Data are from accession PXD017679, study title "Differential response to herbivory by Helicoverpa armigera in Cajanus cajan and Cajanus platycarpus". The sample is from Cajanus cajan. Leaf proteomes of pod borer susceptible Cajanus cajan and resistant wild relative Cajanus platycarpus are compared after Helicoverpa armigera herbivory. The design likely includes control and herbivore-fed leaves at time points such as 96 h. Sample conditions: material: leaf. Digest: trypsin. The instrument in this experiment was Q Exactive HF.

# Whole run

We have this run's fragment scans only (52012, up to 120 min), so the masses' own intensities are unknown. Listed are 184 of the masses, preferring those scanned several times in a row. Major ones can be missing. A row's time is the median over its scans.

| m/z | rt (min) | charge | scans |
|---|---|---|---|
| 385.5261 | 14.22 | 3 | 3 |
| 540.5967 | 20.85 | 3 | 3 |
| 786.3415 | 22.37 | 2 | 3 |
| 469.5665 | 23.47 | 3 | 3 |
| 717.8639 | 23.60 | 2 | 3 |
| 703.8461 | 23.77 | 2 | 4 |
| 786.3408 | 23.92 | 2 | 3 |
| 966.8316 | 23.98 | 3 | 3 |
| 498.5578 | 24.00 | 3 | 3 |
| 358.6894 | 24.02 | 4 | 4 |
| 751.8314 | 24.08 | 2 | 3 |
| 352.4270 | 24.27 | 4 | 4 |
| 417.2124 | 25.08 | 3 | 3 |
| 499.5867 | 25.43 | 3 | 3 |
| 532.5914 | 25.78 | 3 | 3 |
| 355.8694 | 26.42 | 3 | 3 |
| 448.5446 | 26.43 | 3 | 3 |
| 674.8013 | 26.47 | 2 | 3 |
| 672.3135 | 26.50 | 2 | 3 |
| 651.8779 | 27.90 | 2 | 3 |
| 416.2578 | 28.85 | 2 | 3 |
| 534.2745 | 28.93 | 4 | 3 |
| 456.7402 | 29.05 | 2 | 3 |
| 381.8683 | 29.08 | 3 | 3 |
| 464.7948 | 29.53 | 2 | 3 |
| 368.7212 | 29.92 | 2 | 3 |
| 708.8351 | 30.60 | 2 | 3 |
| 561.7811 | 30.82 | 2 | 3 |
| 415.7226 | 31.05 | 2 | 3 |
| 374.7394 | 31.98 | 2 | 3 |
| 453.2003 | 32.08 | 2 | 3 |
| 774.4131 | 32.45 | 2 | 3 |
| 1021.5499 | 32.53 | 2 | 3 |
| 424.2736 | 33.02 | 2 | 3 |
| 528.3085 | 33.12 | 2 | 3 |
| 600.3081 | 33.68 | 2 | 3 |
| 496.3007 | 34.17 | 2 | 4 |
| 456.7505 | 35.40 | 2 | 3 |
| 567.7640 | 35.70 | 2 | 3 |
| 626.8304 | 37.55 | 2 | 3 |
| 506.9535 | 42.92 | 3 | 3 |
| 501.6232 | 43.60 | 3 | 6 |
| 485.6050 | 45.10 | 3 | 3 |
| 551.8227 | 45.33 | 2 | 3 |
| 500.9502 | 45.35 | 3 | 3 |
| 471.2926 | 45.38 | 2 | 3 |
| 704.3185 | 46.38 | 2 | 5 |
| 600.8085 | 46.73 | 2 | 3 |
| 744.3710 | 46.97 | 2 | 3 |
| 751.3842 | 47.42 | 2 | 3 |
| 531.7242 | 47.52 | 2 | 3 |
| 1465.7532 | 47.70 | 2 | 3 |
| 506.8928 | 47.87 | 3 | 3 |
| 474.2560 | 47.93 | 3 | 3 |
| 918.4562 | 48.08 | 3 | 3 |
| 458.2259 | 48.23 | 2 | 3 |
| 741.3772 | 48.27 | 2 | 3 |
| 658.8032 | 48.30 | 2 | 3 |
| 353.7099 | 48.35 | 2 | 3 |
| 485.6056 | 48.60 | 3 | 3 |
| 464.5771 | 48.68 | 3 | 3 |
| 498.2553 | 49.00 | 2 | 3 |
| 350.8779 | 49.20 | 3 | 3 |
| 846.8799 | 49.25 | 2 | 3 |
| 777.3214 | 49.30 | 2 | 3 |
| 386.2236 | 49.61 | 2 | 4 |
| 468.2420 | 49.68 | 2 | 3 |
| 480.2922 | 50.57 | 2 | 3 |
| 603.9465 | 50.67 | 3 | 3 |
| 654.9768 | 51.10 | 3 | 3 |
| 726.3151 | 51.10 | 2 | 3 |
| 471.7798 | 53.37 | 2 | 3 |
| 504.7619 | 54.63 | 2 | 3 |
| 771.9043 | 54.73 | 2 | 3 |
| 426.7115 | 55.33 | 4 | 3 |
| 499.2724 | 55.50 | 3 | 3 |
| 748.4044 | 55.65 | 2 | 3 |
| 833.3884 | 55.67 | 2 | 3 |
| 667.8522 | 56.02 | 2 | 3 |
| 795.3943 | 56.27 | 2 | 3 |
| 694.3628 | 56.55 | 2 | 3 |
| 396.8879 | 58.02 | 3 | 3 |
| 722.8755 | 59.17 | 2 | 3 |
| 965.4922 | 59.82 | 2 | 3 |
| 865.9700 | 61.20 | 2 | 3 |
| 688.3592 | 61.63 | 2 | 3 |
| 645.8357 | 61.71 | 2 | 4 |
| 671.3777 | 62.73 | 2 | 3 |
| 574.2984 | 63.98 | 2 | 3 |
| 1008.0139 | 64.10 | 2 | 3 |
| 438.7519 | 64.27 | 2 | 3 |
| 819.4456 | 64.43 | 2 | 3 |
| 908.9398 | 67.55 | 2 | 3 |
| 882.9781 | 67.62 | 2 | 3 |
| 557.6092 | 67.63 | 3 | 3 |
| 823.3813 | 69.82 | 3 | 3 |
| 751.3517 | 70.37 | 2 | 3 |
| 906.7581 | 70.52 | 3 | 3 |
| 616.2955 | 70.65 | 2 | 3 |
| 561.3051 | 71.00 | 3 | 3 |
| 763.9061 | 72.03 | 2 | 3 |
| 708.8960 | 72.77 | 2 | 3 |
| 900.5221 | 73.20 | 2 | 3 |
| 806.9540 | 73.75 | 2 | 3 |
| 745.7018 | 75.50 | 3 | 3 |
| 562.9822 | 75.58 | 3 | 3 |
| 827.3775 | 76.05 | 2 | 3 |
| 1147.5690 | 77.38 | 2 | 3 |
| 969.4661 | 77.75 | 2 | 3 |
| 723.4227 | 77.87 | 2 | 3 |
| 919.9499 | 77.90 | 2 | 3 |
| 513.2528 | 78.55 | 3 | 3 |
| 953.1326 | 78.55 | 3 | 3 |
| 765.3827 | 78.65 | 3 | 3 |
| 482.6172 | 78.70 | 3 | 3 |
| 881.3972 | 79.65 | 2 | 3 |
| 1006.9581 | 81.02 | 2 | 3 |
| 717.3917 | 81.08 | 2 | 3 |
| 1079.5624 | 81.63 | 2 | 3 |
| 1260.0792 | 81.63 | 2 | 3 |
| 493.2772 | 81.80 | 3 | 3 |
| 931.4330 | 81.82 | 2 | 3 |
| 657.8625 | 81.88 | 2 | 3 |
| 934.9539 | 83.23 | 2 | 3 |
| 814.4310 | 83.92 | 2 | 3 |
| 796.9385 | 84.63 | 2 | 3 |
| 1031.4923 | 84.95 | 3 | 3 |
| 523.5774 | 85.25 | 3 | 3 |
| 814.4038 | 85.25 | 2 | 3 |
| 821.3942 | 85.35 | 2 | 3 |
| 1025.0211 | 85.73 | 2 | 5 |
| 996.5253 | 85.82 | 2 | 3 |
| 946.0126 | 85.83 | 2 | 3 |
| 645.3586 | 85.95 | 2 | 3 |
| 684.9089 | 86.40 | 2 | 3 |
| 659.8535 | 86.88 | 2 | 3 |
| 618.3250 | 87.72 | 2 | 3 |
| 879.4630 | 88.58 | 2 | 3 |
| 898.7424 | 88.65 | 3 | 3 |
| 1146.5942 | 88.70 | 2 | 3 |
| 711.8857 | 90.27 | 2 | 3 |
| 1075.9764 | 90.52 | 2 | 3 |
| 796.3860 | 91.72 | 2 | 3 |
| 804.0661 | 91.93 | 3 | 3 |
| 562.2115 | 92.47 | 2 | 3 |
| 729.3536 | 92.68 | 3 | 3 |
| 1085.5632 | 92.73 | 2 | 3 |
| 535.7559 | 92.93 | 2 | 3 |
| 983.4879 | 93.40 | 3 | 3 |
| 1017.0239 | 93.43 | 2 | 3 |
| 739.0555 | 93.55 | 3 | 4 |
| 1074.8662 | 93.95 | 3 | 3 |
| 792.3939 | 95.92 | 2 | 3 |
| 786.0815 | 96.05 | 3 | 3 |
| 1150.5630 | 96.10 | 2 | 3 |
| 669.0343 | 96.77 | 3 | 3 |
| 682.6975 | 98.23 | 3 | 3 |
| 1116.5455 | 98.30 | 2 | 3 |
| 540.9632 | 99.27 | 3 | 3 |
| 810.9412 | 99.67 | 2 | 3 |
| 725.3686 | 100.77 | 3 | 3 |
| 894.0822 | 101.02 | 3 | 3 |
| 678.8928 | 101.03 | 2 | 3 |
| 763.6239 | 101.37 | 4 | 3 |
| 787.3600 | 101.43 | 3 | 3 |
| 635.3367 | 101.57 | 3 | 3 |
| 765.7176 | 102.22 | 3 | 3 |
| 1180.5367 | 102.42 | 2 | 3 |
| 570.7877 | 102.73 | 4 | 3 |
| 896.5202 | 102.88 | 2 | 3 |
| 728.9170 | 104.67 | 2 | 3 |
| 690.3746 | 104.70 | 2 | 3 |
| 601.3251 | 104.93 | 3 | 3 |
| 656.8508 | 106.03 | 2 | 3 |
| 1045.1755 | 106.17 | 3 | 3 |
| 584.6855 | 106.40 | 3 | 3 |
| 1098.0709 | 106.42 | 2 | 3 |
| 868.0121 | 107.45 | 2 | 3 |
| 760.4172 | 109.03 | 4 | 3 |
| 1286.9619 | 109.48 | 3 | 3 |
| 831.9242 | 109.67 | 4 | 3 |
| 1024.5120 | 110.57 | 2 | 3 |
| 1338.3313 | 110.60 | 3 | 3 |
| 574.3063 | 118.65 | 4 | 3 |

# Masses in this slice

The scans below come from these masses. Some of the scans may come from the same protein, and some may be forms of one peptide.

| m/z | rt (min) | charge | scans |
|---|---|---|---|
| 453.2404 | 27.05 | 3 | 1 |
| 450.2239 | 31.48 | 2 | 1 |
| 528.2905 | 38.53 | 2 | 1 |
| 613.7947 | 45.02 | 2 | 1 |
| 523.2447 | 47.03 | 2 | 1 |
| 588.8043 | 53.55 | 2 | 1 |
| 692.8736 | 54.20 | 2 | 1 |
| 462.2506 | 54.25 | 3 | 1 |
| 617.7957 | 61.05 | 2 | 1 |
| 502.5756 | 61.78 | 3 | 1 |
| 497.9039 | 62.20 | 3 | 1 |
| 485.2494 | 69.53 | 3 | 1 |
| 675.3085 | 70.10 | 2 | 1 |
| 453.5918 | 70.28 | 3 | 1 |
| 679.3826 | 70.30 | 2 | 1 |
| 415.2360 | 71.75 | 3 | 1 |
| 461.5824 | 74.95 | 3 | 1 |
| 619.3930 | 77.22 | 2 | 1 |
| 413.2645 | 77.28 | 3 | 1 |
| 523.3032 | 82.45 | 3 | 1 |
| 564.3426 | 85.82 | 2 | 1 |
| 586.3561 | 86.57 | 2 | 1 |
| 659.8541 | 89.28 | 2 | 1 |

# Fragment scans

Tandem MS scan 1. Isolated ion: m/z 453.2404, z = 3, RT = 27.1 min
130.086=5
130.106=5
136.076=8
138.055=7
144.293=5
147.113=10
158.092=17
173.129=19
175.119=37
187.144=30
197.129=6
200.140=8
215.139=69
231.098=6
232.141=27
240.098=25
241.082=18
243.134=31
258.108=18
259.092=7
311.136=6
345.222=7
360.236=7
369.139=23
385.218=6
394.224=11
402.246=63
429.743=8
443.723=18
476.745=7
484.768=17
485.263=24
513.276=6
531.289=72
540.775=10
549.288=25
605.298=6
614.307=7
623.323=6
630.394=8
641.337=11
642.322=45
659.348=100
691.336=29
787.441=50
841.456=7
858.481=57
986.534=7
Possible peptides:
1) LEEQAKQEGLGR - firm
Protein: Ribonuclease (KK1_015148, A0A151SY48)
Labelled peaks: 158.092: y1-NH3 | 175.119: y1 | 200.140: internal-AK | 215.139: a2 | 231.098: internal-EE-CO | 232.141: y2 | 240.098: internal-EQ-H2O | 241.082: internal-EE-H2O | 243.134: b2 | 258.108: internal-EQ | 259.092: internal-EE | 345.222: y3 | 385.218: y4-NH3 | 394.224: y7^2 | 402.246: y4 | 429.743: y8^2 | 484.768: y9-H2O^2 | 485.263: y9-NH3^2 | 513.276: y5-H2O | 531.289: y5 | 549.288: y10-H2O^2 | 614.307: y11-NH3^2 | 641.337: y6-H2O | 642.322: y6-NH3 | 659.348: y6 | 787.441: y7 | 841.456: y8-NH3 | 858.481: y8 | 986.534: y9

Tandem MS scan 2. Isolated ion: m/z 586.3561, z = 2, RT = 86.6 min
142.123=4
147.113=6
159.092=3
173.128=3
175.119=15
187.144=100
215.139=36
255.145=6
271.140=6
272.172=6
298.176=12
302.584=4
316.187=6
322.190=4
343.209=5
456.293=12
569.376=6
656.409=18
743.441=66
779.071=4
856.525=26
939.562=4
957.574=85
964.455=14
Possible peptides:
1) TITLSSLIAPR - firm
Protein: Ribonuclease (KK1_015148, A0A151SY48)
Labelled peaks: 175.119: y1 | 187.144: a2 | 215.139: b2 | 255.145: y2-NH3 | 272.172: y2 | 298.176: b3-H2O | 316.187: b3 | 343.209: y3 | 456.293: y4 | 569.376: y5 | 656.409: y6 | 743.441: y7 | 856.525: y8 | 939.562: y9-H2O | 957.574: y9

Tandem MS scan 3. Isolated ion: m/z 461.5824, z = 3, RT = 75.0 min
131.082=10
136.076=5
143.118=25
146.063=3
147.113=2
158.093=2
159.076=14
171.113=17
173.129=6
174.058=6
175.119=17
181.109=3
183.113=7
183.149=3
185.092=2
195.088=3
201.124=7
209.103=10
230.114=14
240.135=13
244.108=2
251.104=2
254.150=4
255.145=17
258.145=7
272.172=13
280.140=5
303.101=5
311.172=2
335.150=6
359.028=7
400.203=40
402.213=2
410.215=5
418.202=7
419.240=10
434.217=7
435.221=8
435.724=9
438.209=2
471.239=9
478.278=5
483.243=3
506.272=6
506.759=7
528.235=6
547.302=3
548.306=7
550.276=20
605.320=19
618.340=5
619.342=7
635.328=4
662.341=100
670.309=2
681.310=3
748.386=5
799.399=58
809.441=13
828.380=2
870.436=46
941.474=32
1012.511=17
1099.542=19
Possible peptides:
1) LGLSAAAHGWFPR - firm
Protein: Dihydroorotate dehydrogenase (quinone), mitochondrial (KK1_036475, A0A151RHU8)
Labelled peaks: 131.082: internal-SA-CO | 143.118: a2 | 158.093: y1-NH3 | 159.076: internal-SA | 171.113: b2 | 173.129: internal-LS-CO | 175.119: y1 | 181.109: internal-AH-CO | 183.113: internal-LS-H2O | 195.088: internal-HG | 201.124: internal-LS | 209.103: internal-AH | 230.114: internal-SAA | 240.135: internal-GLS-H2O | 244.108: internal-GW | 255.145: y2-NH3 | 258.145: internal-GLS | 272.172: y2 | 280.140: internal-AAH | 400.203: y6^2 | 402.213: y3-NH3 | 419.240: y3 | 435.724: y7^2 | 471.239: y8^2 | 506.759: y9^2 | 528.235: internal-HGWF | 550.276: y10^2 | 605.320: y4 | 635.328: y12^2 | 662.341: y5 | 799.399: y6 | 870.436: y7 | 941.474: y8 | 1012.511: y9 | 1099.542: y10

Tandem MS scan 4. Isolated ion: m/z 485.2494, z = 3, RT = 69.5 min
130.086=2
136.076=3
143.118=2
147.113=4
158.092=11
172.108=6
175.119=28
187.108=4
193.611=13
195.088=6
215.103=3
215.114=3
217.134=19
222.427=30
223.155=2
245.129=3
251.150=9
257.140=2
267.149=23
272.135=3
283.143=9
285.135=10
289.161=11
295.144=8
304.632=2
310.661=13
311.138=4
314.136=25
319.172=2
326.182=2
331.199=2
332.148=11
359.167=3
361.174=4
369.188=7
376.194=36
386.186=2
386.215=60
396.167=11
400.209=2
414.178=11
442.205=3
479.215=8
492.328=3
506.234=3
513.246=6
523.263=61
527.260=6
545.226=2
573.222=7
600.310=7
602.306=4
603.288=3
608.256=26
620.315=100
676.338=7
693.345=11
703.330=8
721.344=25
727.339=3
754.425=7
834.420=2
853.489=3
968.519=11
Possible peptides:
1) GHHFELIPFGSGR - good
2) GHHFELLPFGSGR - speculative
The sequence fits with Ile and with Leu.
Protein: Cytochrome P450 76C1 (KK1_043189, A0A151QZM9)
Labelled peaks under the best match: 158.092: y1-NH3 | 175.119: y1 | 195.088: b2 | 215.114: y2-NH3 | 217.134: internal-PF-CO | 245.129: internal-PF | 257.140: internal-HF-CO | 285.135: internal-HF | 304.632: b5^2 | 310.661: y6^2 | 314.136: b3-H2O | 319.172: y3 | 332.148: b3 | 359.167: y4-NH3 | 361.174: b6^2 | 376.194: y4 | 396.167: internal-HFE-H2O | 414.178: internal-HFE | 479.215: b4 | 506.234: y5-NH3 | 523.263: y5 | 527.260: internal-HFEL | 602.306: y6-H2O | 603.288: y6-NH3 | 608.256: b5 | 620.315: y6 | 693.345: a6 | 703.330: b6-H2O | 721.344: b6 | 834.420: b7

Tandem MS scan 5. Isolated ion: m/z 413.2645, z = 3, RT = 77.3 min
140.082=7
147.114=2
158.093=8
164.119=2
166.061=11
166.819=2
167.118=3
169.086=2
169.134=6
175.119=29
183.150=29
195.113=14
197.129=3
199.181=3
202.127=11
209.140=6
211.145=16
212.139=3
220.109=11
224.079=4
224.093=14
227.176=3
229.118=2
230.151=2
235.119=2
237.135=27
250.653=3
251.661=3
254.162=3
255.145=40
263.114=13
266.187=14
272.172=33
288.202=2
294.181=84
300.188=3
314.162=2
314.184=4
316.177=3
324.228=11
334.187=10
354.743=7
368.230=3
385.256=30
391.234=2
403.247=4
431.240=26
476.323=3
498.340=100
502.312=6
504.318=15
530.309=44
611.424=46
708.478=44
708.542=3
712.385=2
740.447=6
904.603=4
Possible peptides:
1) VHPPVPLLLPR - firm
Protein: Cytochrome P450 76C1 (KK1_043189, A0A151QZM9)
Labelled peaks: 158.093: y1-NH3 | 167.118: internal-PP-CO | 169.134: internal-PV-CO | 175.119: y1 | 183.150: internal-PL-CO | 195.113: internal-PP | 197.129: internal-PV | 199.181: internal-LL-CO | 209.140: a2 | 211.145: internal-PL | 227.176: internal-LL | 235.119: internal-HP | 237.135: b2 | 254.162: y2-H2O | 255.145: y2-NH3 | 272.172: y2 | 294.181: internal-PPV | 314.184: b6^2 | 316.177: b3-H2O | 324.228: internal-PLL | 334.187: b3 | 354.743: y6^2 | 368.230: y3-NH3 | 385.256: y3 | 391.234: internal-PPVP | 403.247: a4 | 431.240: b4 | 498.340: y4 | 502.312: a5 | 504.318: internal-PPVPL | 530.309: b5 | 611.424: y5 | 708.478: y6 | 740.447: b7 | 904.603: y8

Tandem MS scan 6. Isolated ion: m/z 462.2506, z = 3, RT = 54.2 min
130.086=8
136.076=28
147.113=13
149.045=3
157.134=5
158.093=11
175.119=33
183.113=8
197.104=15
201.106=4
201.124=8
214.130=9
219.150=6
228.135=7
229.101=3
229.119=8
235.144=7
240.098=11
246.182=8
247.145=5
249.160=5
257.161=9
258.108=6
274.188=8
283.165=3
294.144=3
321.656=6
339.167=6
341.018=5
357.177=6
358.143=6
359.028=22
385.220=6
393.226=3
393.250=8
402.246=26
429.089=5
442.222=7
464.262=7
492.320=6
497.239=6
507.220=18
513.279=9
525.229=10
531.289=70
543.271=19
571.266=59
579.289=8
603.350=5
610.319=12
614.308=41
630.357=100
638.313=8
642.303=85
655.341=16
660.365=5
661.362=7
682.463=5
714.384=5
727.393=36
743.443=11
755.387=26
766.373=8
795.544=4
Possible peptides:
1) GRPMEAIVEQVR - firm
Protein: a variant or close relative of Ribonuclease (KK1_015148, A0A151SY48)
Labelled peaks: 158.093: y1-NH3 | 175.119: y1 | 197.104: b2-NH3 | 201.106: internal-PM-CO | 201.124: internal-VE-CO | 214.130: b2 | 228.135: internal-QV | 229.101: internal-PM | 229.119: internal-VE | 240.098: internal-EQ-H2O | 257.161: y2-NH3 | 258.108: internal-EQ | 274.188: y2 | 321.656: b6^2 | 339.167: internal-VEQ-H2O | 357.177: internal-VEQ | 358.143: internal-PME | 385.220: y3-NH3 | 402.246: y3 | 442.222: b4 | 513.279: y4-H2O | 531.289: y4 | 543.271: a5 | 571.266: b5 | 614.308: a6 | 630.357: y5 | 642.303: b6 | 727.393: a7 | 743.443: y6 | 755.387: b7

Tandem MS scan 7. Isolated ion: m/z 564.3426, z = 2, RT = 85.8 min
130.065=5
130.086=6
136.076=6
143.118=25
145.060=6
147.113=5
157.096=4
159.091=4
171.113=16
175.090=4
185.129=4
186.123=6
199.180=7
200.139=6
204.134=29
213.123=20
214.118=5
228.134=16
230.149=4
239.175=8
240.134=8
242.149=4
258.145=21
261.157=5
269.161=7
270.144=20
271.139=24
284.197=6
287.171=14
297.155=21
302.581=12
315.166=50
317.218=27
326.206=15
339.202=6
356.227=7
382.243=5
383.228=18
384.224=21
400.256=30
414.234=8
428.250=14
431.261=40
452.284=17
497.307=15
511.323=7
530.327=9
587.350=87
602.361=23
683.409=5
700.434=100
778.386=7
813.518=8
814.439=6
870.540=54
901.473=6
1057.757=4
Possible peptides:
1) SGIGILGVNLGK - firm
Protein: Dihydroorotate dehydrogenase (quinone), mitochondrial (KK1_036475, A0A151RHU8)
Labelled peaks: 130.086: y1-NH3 | 143.118: internal-GI-CO | 145.060: b2 | 147.113: y1 | 157.096: internal-GV | 171.113: internal-GI | 186.123: y2-H2O | 200.139: internal-NL-CO | 204.134: y2 | 214.118: internal-VN | 228.134: internal-NL | 230.149: a3 | 240.134: b3-H2O | 258.145: b3 | 271.139: internal-GVN | 284.197: internal-IGI | 287.171: a4 | 297.155: b4-H2O | 315.166: b4 | 317.218: y3 | 384.224: internal-LGVN | 400.256: a5 | 414.234: y4-NH3 | 428.250: b5 | 431.261: y4 | 530.327: y5 | 587.350: y6 | 683.409: y7-NH3 | 700.434: y7 | 813.518: y8 | 870.540: y9

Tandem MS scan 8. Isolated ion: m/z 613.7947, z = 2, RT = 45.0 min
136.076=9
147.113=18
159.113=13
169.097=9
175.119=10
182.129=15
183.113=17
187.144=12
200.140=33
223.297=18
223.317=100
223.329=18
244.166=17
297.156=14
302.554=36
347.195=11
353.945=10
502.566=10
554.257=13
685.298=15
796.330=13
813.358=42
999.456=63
Possible peptides:
1) QVSVQMEYSR - firm
Protein: a variant or close relative of Ribonuclease (KK1_015148, A0A151SY48)
Labelled peaks: 136.076: imm. Y | 175.119: y1 | 200.140: a2 | 297.156: b3-H2O | 554.257: y4 | 685.298: y5 | 796.330: y6-NH3 | 813.358: y6 | 999.456: y8

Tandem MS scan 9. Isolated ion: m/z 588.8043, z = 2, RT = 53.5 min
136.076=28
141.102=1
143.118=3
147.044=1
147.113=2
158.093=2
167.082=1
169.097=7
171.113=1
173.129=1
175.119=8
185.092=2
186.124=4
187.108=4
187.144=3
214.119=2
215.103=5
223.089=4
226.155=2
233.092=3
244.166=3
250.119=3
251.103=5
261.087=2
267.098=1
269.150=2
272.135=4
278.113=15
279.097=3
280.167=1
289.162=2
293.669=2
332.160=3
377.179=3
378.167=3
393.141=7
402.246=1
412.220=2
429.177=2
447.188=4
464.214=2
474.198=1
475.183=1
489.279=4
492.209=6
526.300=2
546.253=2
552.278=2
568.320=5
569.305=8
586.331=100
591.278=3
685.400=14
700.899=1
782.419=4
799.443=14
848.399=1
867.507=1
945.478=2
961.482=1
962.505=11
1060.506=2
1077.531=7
Possible peptides:
1) VDYNVPSINR - firm
Protein: Ribonuclease (KK1_015148, A0A151SY48)
Labelled peaks: 136.076: imm. Y | 158.093: y1-NH3 | 167.082: internal-PS-H2O | 175.119: y1 | 185.092: internal-PS | 186.124: internal-NV-CO | 187.108: a2 | 214.119: internal-NV | 215.103: b2 | 250.119: internal-YN-CO | 251.103: internal-DY-CO | 272.135: y2-NH3 | 278.113: internal-YN | 279.097: internal-DY | 289.162: y2 | 293.669: y5^2 | 377.179: internal-YNV | 378.167: b3 | 393.141: internal-DYN | 402.246: y3 | 412.220: internal-PSIN | 464.214: a4 | 474.198: b4-H2O | 475.183: b4-NH3 | 489.279: y4 | 492.209: b4 | 568.320: y5-H2O | 569.305: y5-NH3 | 586.331: y5 | 591.278: b5 | 685.400: y6 | 782.419: y7-NH3 | 799.443: y7 | 945.478: y8-NH3 | 962.505: y8 | 1060.506: y9-NH3 | 1077.531: y9

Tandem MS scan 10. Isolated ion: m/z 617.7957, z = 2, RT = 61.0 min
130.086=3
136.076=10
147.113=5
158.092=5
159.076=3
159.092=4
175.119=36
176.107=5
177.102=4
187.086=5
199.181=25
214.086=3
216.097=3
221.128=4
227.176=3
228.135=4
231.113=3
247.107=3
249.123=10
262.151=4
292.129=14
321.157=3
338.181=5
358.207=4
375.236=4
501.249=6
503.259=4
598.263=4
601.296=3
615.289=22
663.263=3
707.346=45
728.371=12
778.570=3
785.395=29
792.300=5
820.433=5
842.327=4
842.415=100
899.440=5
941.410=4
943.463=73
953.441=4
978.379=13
Possible peptides:
1) SGFTGGLNYYR - firm
Protein: soluble epoxide hydrolase (KK1_010430, A0A151TW18)
Labelled peaks: 136.076: imm. Y | 158.092: y1-NH3 | 159.076: internal-TG | 175.119: y1 | 216.097: internal-TGG | 221.128: internal-FT-CO | 228.135: internal-LN | 231.113: internal-FT-H2O | 249.123: internal-FT | 292.129: b3 | 321.157: y2-NH3 | 338.181: y2 | 501.249: y3 | 598.263: y4-NH3 | 615.289: y4 | 728.371: y5 | 785.395: y6 | 842.415: y7 | 943.463: y8

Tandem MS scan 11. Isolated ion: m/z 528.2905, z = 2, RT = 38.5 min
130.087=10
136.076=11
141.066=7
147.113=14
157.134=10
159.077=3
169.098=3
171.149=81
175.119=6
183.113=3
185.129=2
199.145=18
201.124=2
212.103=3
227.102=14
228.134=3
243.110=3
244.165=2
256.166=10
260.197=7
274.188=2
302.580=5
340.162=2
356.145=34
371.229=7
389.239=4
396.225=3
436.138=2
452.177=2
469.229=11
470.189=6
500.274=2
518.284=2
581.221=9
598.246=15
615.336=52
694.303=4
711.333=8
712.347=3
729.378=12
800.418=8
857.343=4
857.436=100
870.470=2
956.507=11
Possible peptides:
1) VVGANPEEIK - firm
Protein: Thioredoxin-like 4 (KK1_029838, A0A151S0X5)
Labelled peaks: 130.087: y1-NH3 | 147.113: y1 | 171.149: a2 | 199.145: b2 | 212.103: internal-NP | 227.102: internal-PE | 228.134: internal-VGA | 243.110: internal-GAN | 256.166: b3 | 260.197: y2 | 340.162: internal-GANP | 356.145: internal-PEE | 371.229: y3-H2O | 389.239: y3 | 469.229: internal-PEEI | 470.189: internal-NPEE | 500.274: y4-H2O | 518.284: y4 | 615.336: y5 | 712.347: y6-NH3 | 729.378: y6 | 800.418: y7 | 857.436: y8 | 956.507: y9

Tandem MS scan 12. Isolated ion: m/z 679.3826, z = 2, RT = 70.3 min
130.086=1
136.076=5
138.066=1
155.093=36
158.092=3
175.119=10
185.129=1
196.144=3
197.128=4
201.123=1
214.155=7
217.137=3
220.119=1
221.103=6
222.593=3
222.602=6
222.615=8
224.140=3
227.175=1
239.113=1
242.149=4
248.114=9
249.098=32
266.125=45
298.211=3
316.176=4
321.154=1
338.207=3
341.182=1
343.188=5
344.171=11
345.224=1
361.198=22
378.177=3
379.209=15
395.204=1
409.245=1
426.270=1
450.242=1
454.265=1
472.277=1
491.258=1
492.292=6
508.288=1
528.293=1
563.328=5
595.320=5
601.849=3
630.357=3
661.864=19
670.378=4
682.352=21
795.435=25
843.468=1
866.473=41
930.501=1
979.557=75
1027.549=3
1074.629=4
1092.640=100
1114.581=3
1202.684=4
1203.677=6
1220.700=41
Possible peptides:
1) HQILALSSLGYR - fair
2) HQIIALSSLGYR - speculative
The sequence fits with Ile and with Leu.
Protein: soluble epoxide hydrolase (KK1_010430, A0A151TW18)
Labelled peaks under the best match: 136.076: imm. Y | 158.092: y1-NH3 | 175.119: y1 | 185.129: internal-LA | 201.123: internal-LS | 214.155: internal-QI-CO | 227.175: internal-IL | 242.149: internal-QI | 248.114: b2-H2O | 249.098: b2-NH3 | 266.125: b2 | 298.211: internal-ILA | 321.154: y2-NH3 | 361.198: b3-H2O | 378.177: y3-NH3 | 379.209: b3 | 395.204: y3 | 426.270: internal-QILA | 491.258: y4-NH3 | 492.292: b4 | 508.288: y4 | 563.328: b5 | 595.320: y5 | 601.849: y11-H2O^2 | 670.378: p-H2O^2 | 682.352: y6 | 795.435: y7 | 866.473: y8 | 979.557: y9 | 1074.629: y10-H2O | 1092.640: y10 | 1202.684: y11-H2O | 1203.677: y11-NH3 | 1220.700: y11
Further peaks fit a co-eluting peptide: MISPSNVAVDIGR (2+, m/z 679.86): 345.224: y3 | 630.357: y6 | 843.468: y8 | 930.501: y9 | 1027.549: y10 | 1114.581: y11

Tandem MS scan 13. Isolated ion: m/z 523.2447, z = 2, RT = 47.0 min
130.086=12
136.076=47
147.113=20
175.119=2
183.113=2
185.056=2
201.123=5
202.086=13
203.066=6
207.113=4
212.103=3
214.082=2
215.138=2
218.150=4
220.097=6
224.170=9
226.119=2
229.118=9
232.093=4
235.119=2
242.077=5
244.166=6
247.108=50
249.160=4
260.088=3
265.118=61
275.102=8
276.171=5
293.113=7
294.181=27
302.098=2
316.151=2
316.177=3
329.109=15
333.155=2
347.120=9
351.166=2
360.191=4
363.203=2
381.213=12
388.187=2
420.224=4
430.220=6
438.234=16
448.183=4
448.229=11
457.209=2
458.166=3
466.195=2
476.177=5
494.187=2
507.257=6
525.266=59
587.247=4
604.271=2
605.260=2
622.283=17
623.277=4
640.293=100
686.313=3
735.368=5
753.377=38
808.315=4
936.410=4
Possible peptides:
1) EYIDSGSFK - firm
Protein: soluble epoxide hydrolase (KK1_010430, A0A151TW18)
Labelled peaks: 130.086: y1-NH3 | 136.076: imm. Y | 147.113: y1 | 185.056: internal-DS-H2O | 201.123: internal-ID-CO | 203.066: internal-DS | 214.082: internal-SGS-H2O | 229.118: internal-ID | 232.093: internal-SGS | 242.077: internal-DSG-H2O | 260.088: internal-DSG | 265.118: a2 | 275.102: b2-H2O | 276.171: y2-H2O | 293.113: b2 | 294.181: y2 | 316.151: internal-IDS | 347.120: internal-DSGS | 363.203: y3-H2O | 381.213: y3 | 388.187: b3-H2O | 420.224: y4-H2O | 438.234: y4 | 507.257: y5-H2O | 525.266: y5 | 622.283: y6-H2O | 640.293: y6 | 735.368: y7-H2O | 753.377: y7

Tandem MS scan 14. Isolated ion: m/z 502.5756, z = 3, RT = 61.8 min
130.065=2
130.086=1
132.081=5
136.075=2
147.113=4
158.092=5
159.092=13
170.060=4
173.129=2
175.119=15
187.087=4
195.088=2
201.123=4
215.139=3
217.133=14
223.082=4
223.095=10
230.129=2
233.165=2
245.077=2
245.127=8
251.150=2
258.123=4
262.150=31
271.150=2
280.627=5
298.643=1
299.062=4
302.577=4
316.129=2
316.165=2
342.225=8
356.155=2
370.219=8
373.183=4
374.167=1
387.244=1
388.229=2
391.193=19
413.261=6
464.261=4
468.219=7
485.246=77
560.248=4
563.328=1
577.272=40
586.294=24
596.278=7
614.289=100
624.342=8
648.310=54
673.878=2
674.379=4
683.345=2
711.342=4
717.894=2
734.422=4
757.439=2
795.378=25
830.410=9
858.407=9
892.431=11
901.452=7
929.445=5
Possible peptides:
1) RGGVDEPFAWESR - firm
Protein: Ribonuclease (KK1_015148, A0A151SY48)
Labelled peaks: 158.092: y1-NH3 | 159.092: imm. W | 175.119: y1 | 230.129: internal-AW-CO | 245.077: internal-DE | 245.127: y2-NH3 | 258.123: internal-AW | 262.150: y2 | 271.150: b3 | 280.627: y4-NH3^2 | 298.643: b6-H2O^2 | 316.129: internal-WE | 316.165: internal-PFA | 342.225: a4 | 370.219: b4 | 373.183: y3-H2O | 374.167: y3-NH3 | 391.193: y3 | 468.219: b5-NH3 | 485.246: b5 | 560.248: y4-NH3 | 577.272: y4 | 586.294: a6 | 596.278: b6-H2O | 614.289: b6 | 648.310: y5 | 683.345: a7 | 711.342: b7 | 795.378: y6 | 830.410: a8 | 858.407: b8 | 892.431: y7 | 901.452: a9 | 929.445: b9

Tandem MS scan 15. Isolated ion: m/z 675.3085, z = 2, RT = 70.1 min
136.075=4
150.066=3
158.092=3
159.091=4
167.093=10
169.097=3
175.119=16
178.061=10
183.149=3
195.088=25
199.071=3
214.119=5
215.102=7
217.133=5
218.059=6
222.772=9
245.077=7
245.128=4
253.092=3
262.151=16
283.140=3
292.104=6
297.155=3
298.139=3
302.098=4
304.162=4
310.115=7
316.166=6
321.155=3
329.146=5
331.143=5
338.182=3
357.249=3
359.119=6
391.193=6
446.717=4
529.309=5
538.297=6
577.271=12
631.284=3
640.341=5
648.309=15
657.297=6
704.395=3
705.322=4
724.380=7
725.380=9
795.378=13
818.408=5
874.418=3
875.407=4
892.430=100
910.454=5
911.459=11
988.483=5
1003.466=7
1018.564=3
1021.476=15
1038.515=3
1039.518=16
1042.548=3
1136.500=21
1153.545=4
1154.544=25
Compared with scan 14, this peptide measures about 156.10 Da lighter. The peaks in common include that scan's y1, y2, y3, y4, y5, y6 and y7. Moved by the same mass: scan 14's b4 to 214.119 (b3 here), b5 to 329.146 (b4 here).
Possible peptides:
1) GGVDEPFAWESR - firm
Protein: Ribonuclease (KK1_015148, A0A151SY48)
Labelled peaks: 158.092: y1-NH3 | 159.091: imm. W | 175.119: y1 | 214.119: b3 | 215.102: internal-VD | 217.133: internal-PF-CO | 245.077: internal-DE | 245.128: internal-PF | 262.151: y2 | 316.166: internal-PFA | 329.146: b4 | 391.193: y3 | 446.717: y7^2 | 577.271: y4 | 631.284: y5-NH3 | 648.309: y5 | 795.378: y6 | 874.418: y7-H2O | 875.407: y7-NH3 | 892.430: y7 | 1003.466: y8-H2O | 1021.476: y8 | 1136.500: y9

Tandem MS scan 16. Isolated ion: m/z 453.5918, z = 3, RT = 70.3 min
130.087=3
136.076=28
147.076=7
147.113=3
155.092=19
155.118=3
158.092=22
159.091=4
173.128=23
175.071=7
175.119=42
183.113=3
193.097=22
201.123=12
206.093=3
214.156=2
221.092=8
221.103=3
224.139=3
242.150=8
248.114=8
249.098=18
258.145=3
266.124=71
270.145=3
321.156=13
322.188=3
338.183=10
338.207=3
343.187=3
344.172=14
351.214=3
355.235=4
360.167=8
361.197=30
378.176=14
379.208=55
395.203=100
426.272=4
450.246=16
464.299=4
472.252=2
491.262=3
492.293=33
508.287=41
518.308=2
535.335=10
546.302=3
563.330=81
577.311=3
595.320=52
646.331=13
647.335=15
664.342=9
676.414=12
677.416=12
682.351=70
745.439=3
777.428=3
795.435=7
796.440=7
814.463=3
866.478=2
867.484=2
Possible peptides:
1) HQILALSSLGYR via the M+1 peak - good
Protein: soluble epoxide hydrolase (KK1_010430, A0A151TW18)
Labelled peaks: 136.076: imm. Y | 147.076: internal-SS-CO | 158.092: y1-NH3 | 173.128: internal-LS-CO | 175.071: internal-SS | 175.119: y1 | 183.113: internal-LS-H2O | 193.097: internal-GY-CO | 201.123: internal-LS | 214.156: internal-QI-CO | 221.092: internal-GY | 242.150: internal-QI | 248.114: b2-H2O | 249.098: b2-NH3 | 258.145: internal-SLG | 266.124: b2 | 321.156: y2-NH3 | 338.183: y2 | 351.214: a3 | 355.235: internal-QIL | 361.197: b3-H2O | 378.176: y3-NH3 | 379.208: b3 | 395.203: y3 | 426.272: internal-QILA | 464.299: a4 | 491.262: y4-NH3 | 492.293: b4 | 508.287: y4 | 535.335: a5 | 546.302: b5-NH3 | 563.330: b5 | 577.311: y5-H2O | 595.320: y5 | 664.342: y6-H2O | 676.414: b6 | 677.416: b6 M+1 | 682.351: y6 | 745.439: b7-H2O | 777.428: y7-H2O | 795.435: y7 | 796.440: y7 M+1 | 866.478: y8 | 867.484: y8 M+1

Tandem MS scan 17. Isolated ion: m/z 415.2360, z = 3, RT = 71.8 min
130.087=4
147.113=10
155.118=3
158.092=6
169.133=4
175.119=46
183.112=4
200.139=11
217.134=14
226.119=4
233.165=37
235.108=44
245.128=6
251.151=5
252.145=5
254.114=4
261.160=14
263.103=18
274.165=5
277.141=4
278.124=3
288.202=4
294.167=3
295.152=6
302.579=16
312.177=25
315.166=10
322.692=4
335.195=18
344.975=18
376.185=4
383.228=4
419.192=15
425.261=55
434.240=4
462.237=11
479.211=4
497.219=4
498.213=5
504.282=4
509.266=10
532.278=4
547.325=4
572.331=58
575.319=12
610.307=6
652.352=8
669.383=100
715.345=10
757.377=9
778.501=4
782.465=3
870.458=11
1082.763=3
Possible peptides:
1) AKDFLPFLHR - firm
Protein: a variant or close relative of Ribonuclease (KK1_015148, A0A151SY48)
Labelled peaks: 158.092: y1-NH3 | 175.119: y1 | 183.112: b2-NH3 | 200.139: b2 | 217.134: internal-PF-CO | 233.165: internal-FL-CO | 235.108: internal-DF-CO | 245.128: internal-PF | 251.151: internal-LH | 261.160: internal-FL | 263.103: internal-DF | 294.167: y2-H2O | 295.152: y2-NH3 | 312.177: y2 | 315.166: b3 | 335.195: y5^2 | 376.185: internal-DFL | 383.228: y6-NH3^2 | 425.261: y3 | 434.240: a4 | 462.237: b4 | 504.282: internal-KDFL | 547.325: a5 | 572.331: y4 | 575.319: b5 | 652.352: y5-NH3 | 669.383: y5 | 782.465: y6

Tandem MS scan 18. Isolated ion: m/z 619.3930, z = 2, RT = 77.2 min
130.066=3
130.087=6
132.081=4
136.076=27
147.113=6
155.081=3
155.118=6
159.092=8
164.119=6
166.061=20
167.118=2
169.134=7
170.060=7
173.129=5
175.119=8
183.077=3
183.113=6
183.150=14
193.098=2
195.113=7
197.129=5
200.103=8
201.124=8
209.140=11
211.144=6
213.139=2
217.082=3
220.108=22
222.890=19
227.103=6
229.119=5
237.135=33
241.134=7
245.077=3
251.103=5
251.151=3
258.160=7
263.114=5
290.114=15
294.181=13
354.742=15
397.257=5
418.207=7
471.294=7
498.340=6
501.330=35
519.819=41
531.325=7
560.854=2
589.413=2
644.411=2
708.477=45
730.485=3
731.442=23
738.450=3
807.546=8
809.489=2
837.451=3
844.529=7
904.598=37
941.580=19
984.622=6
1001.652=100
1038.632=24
The same neutral mass as scan 5, at another charge and at about the same time. The peaks in common include scan 5's b2, y1, y4, y6, y6^2 and y8.
Possible peptides:
1) VHPPVPLLLPR - firm
Protein: Cytochrome P450 76C1 (KK1_043189, A0A151QZM9)
Labelled peaks: 167.118: internal-PP-CO | 169.134: internal-PV-CO | 175.119: y1 | 183.150: internal-PL-CO | 195.113: internal-PP | 197.129: internal-PV | 209.140: a2 | 211.144: internal-PL | 237.135: b2 | 294.181: internal-PPV | 354.742: y6^2 | 498.340: y4 | 501.330: y9^2 | 708.477: y6 | 807.546: y7 | 904.598: y8 | 984.622: y9-NH3 | 1001.652: y9

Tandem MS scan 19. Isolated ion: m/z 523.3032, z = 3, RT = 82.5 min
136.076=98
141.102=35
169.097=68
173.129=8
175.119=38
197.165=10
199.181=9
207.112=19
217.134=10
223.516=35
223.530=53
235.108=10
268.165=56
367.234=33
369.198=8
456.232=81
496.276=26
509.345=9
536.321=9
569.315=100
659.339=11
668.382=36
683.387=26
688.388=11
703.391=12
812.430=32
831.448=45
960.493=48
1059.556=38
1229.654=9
Possible peptides:
1) KIPAVVEYVLSGHR - firm
Protein: a variant or close relative of Ribonuclease (KK1_015148, A0A151SY48)
Labelled peaks: 136.076: imm. Y | 141.102: internal-PA-CO | 169.097: internal-PA | 175.119: y1 | 268.165: internal-PAV | 367.234: internal-PAVV | 369.198: y3 | 456.232: y4 | 496.276: internal-PAVVE | 509.345: b5 | 569.315: y5 | 659.339: internal-PAVVEY | 668.382: y6 | 688.388: b13-H2O^2 | 831.448: y7 | 960.493: y8 | 1059.556: y9 | 1229.654: y11

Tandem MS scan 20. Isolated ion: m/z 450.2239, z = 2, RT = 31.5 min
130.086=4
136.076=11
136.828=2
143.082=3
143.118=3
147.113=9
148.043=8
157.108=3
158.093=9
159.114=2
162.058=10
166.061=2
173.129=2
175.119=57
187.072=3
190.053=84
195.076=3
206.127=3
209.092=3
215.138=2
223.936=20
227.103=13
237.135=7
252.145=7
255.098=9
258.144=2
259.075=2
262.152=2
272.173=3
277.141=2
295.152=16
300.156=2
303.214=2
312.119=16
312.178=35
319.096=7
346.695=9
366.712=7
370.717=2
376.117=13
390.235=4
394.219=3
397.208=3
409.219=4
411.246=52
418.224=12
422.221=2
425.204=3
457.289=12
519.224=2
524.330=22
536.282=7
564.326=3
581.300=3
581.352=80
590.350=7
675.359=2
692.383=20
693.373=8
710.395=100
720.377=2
Possible peptides:
1) [Acetyl]-M[Oxidation]EGIVHR - firm
Protein: soluble epoxide hydrolase (KK1_010430, A0A151TW18)
Labelled peaks: 157.108: y1-H2O | 158.093: y1-NH3 | 162.058: a1 | 175.119: y1 | 187.072: internal-EG | 190.053: b1 | 237.135: internal-VH | 255.098: b2-CH4SO | 295.152: y2-NH3 | 300.156: internal-EGI | 312.119: b3-CH4SO | 312.178: y2 | 319.096: b2 | 346.695: y6-H2O^2 | 376.117: b3 | 394.219: y3-NH3 | 411.246: y3 | 418.224: p-CH4SO^2 | 425.204: b4-CH4SO | 524.330: y4 | 564.326: y5-NH3 | 581.352: y5 | 692.383: y6-H2O | 693.373: y6-NH3 | 710.395: y6

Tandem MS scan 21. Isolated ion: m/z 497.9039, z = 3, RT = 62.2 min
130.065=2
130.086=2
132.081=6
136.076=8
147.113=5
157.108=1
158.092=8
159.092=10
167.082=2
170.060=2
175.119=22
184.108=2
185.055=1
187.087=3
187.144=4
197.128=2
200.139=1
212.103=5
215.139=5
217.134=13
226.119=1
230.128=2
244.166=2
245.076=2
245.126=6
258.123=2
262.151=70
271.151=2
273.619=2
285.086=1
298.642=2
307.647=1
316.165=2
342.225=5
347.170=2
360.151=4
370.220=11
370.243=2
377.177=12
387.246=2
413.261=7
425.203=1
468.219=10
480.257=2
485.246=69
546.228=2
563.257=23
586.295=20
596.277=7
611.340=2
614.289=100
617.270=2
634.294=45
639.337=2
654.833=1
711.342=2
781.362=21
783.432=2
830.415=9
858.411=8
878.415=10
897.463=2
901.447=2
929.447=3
Possible peptides:
1) RGGVDEPFAWDSR - firm
Protein: a variant or close relative of Ribonuclease (KK1_015148, A0A151SY48)
Labelled peaks: 157.108: y1-H2O | 158.092: y1-NH3 | 159.092: imm. W | 175.119: y1 | 230.128: internal-AW-CO | 245.076: internal-DE | 245.126: y2-NH3 | 258.123: internal-AW | 262.151: y2 | 271.151: b3 | 273.619: y4-NH3^2 | 298.642: b6-H2O^2 | 307.647: b6^2 | 316.165: internal-PFA | 342.225: a4 | 347.170: b7-H2O^2 | 360.151: y3-NH3 | 370.220: b4 | 377.177: y3 | 468.219: b5-NH3 | 485.246: b5 | 546.228: y4-NH3 | 563.257: y4 | 586.295: a6 | 596.277: b6-H2O | 614.289: b6 | 617.270: y5-NH3 | 634.294: y5 | 711.342: b7 | 781.362: y6 | 830.415: a8 | 858.411: b8 | 878.415: y7 | 901.447: a9 | 929.447: b9

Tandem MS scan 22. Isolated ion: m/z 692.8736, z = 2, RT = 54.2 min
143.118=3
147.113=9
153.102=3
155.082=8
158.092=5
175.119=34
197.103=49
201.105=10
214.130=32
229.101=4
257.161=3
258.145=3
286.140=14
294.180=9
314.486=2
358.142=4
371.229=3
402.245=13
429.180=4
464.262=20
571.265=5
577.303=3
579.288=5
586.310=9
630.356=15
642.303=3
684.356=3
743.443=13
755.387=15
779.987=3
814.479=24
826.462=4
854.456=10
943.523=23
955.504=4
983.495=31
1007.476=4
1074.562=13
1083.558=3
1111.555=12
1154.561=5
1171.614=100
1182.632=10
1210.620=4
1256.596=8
Same neutral mass as scan 6, at another charge and at about the same time. The peaks in common include that scan's b2, b5, b6, b7, y1, y3, y5 and y6.
Possible peptides:
1) GRPMEAIVEQVR - firm
Protein: a variant or close relative of Ribonuclease (KK1_015148, A0A151SY48)
Labelled peaks: 158.092: y1-NH3 | 175.119: y1 | 197.103: b2-NH3 | 201.105: internal-PM-CO | 214.130: b2 | 229.101: internal-PM | 257.161: y2-NH3 | 358.142: internal-PME | 402.245: y3 | 429.180: internal-PMEA | 571.265: b5 | 577.303: y10-H2O^2 | 586.310: y10^2 | 630.356: y5 | 642.303: b6 | 684.356: p-NH3^2 | 743.443: y6 | 755.387: b7 | 814.479: y7 | 826.462: a8 | 854.456: b8 | 943.523: y8 | 955.504: a9 | 983.495: b9 | 1074.562: y9 | 1083.558: a10 | 1111.555: b10 | 1171.614: y10 | 1182.632: a11 | 1210.620: b11

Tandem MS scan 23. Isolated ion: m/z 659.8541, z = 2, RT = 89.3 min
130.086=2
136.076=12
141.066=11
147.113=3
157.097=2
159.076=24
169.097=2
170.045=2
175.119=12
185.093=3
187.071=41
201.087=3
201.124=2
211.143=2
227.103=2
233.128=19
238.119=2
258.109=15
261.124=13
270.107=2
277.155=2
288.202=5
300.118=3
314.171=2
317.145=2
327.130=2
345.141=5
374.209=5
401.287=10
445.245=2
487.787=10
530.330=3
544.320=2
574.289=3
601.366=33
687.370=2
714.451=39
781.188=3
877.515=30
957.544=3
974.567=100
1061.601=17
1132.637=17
Possible peptides:
1) GEASPYLAELLR - firm
Protein: Ribonuclease (KK1_015148, A0A151SY48)
Labelled peaks: 136.076: imm. Y | 157.097: internal-SP-CO | 159.076: a2 | 175.119: y1 | 185.093: internal-SP | 187.071: b2 | 201.087: internal-EA | 233.128: internal-PY-CO | 258.109: b3 | 261.124: internal-PY | 277.155: internal-YL | 288.202: y2 | 314.171: internal-LAE | 317.145: a4 | 327.130: b4-H2O | 345.141: b4 | 374.209: internal-PYL | 401.287: y3 | 445.245: internal-PYLA | 487.787: y8^2 | 530.330: y4 | 574.289: internal-PYLAE | 601.366: y5 | 687.370: internal-PYLAEL | 714.451: y6 | 877.515: y7 | 957.544: y8-NH3 | 974.567: y8 | 1061.601: y9 | 1132.637: y10

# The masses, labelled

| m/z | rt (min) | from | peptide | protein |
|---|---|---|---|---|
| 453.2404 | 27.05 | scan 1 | LEEQAKQEGLGR | Ribonuclease (A0A151SY48) |
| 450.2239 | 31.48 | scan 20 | [Acetyl]-M[Oxidation]EGIVHR | soluble epoxide hydrolase (A0A151TW18) |
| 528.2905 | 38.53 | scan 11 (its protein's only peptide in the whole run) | VVGANPEEIK | Thioredoxin-like 4 (A0A151S0X5) (rests on one peptide) |
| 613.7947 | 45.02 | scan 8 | QVSVQMEYSR | a variant or close relative of Ribonuclease (A0A151SY48) |
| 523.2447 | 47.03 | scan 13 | EYIDSGSFK | soluble epoxide hydrolase (A0A151TW18) |
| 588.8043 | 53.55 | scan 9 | VDYNVPSINR | Ribonuclease (A0A151SY48) |
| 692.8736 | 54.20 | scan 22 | GRPMEAIVEQVR | a variant or close relative of Ribonuclease (A0A151SY48) |
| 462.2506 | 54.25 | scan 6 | GRPMEAIVEQVR | a variant or close relative of Ribonuclease (A0A151SY48) |
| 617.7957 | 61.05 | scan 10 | SGFTGGLNYYR | soluble epoxide hydrolase (A0A151TW18) |
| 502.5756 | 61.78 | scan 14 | RGGVDEPFAWESR | Ribonuclease (A0A151SY48) |
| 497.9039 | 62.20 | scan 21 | RGGVDEPFAWDSR | a variant or close relative of Ribonuclease (A0A151SY48) |
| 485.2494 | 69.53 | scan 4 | GHHFELIPFGSGR | Cytochrome P450 76C1 (A0A151QZM9) |
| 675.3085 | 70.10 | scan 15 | GGVDEPFAWESR | Ribonuclease (A0A151SY48) |
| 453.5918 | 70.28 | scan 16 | HQILALSSLGYR via the M+1 peak | soluble epoxide hydrolase (A0A151TW18) |
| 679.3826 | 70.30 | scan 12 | HQILALSSLGYR (I or L uncertain) | soluble epoxide hydrolase (A0A151TW18) |
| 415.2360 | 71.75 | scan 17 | AKDFLPFLHR | a variant or close relative of Ribonuclease (A0A151SY48) |
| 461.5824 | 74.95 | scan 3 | LGLSAAAHGWFPR | Dihydroorotate dehydrogenase (quinone), mitochondrial (A0A151RHU8) |
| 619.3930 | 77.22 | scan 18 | VHPPVPLLLPR | Cytochrome P450 76C1 (A0A151QZM9) |
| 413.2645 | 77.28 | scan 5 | VHPPVPLLLPR | Cytochrome P450 76C1 (A0A151QZM9) |
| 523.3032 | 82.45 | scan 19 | KIPAVVEYVLSGHR | a variant or close relative of Ribonuclease (A0A151SY48) |
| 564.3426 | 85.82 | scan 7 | SGIGILGVNLGK | Dihydroorotate dehydrogenase (quinone), mitochondrial (A0A151RHU8) |
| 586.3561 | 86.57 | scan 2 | TITLSSLIAPR | Ribonuclease (A0A151SY48) |
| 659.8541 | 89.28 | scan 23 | GEASPYLAELLR | Ribonuclease (A0A151SY48) |

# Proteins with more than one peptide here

- Scans 1, 2, 6, 8, 9, 14, 15, 17, 19, 21, 22 and 23: 11 peptides of Ribonuclease (KK1_015148, A0A151SY48) or of its close relatives.
- Scans 3 and 7: 2 peptides of Dihydroorotate dehydrogenase (quinone), mitochondrial (KK1_036475, A0A151RHU8). These scans cover residues 58-70 and 172-183 of its 398 residues.
- Scans 4, 5 and 18: 2 peptides of Cytochrome P450 76C1 (KK1_043189, A0A151QZM9). These scans cover residues 360-370 and 425-437 of its 499 residues.
- Scans 10, 12, 13, 16 and 20: 4 peptides of soluble epoxide hydrolase (KK1_010430, A0A151TW18). These scans cover residues 1-7, 42-53, 220-230 and 269-277 of its 315 residues.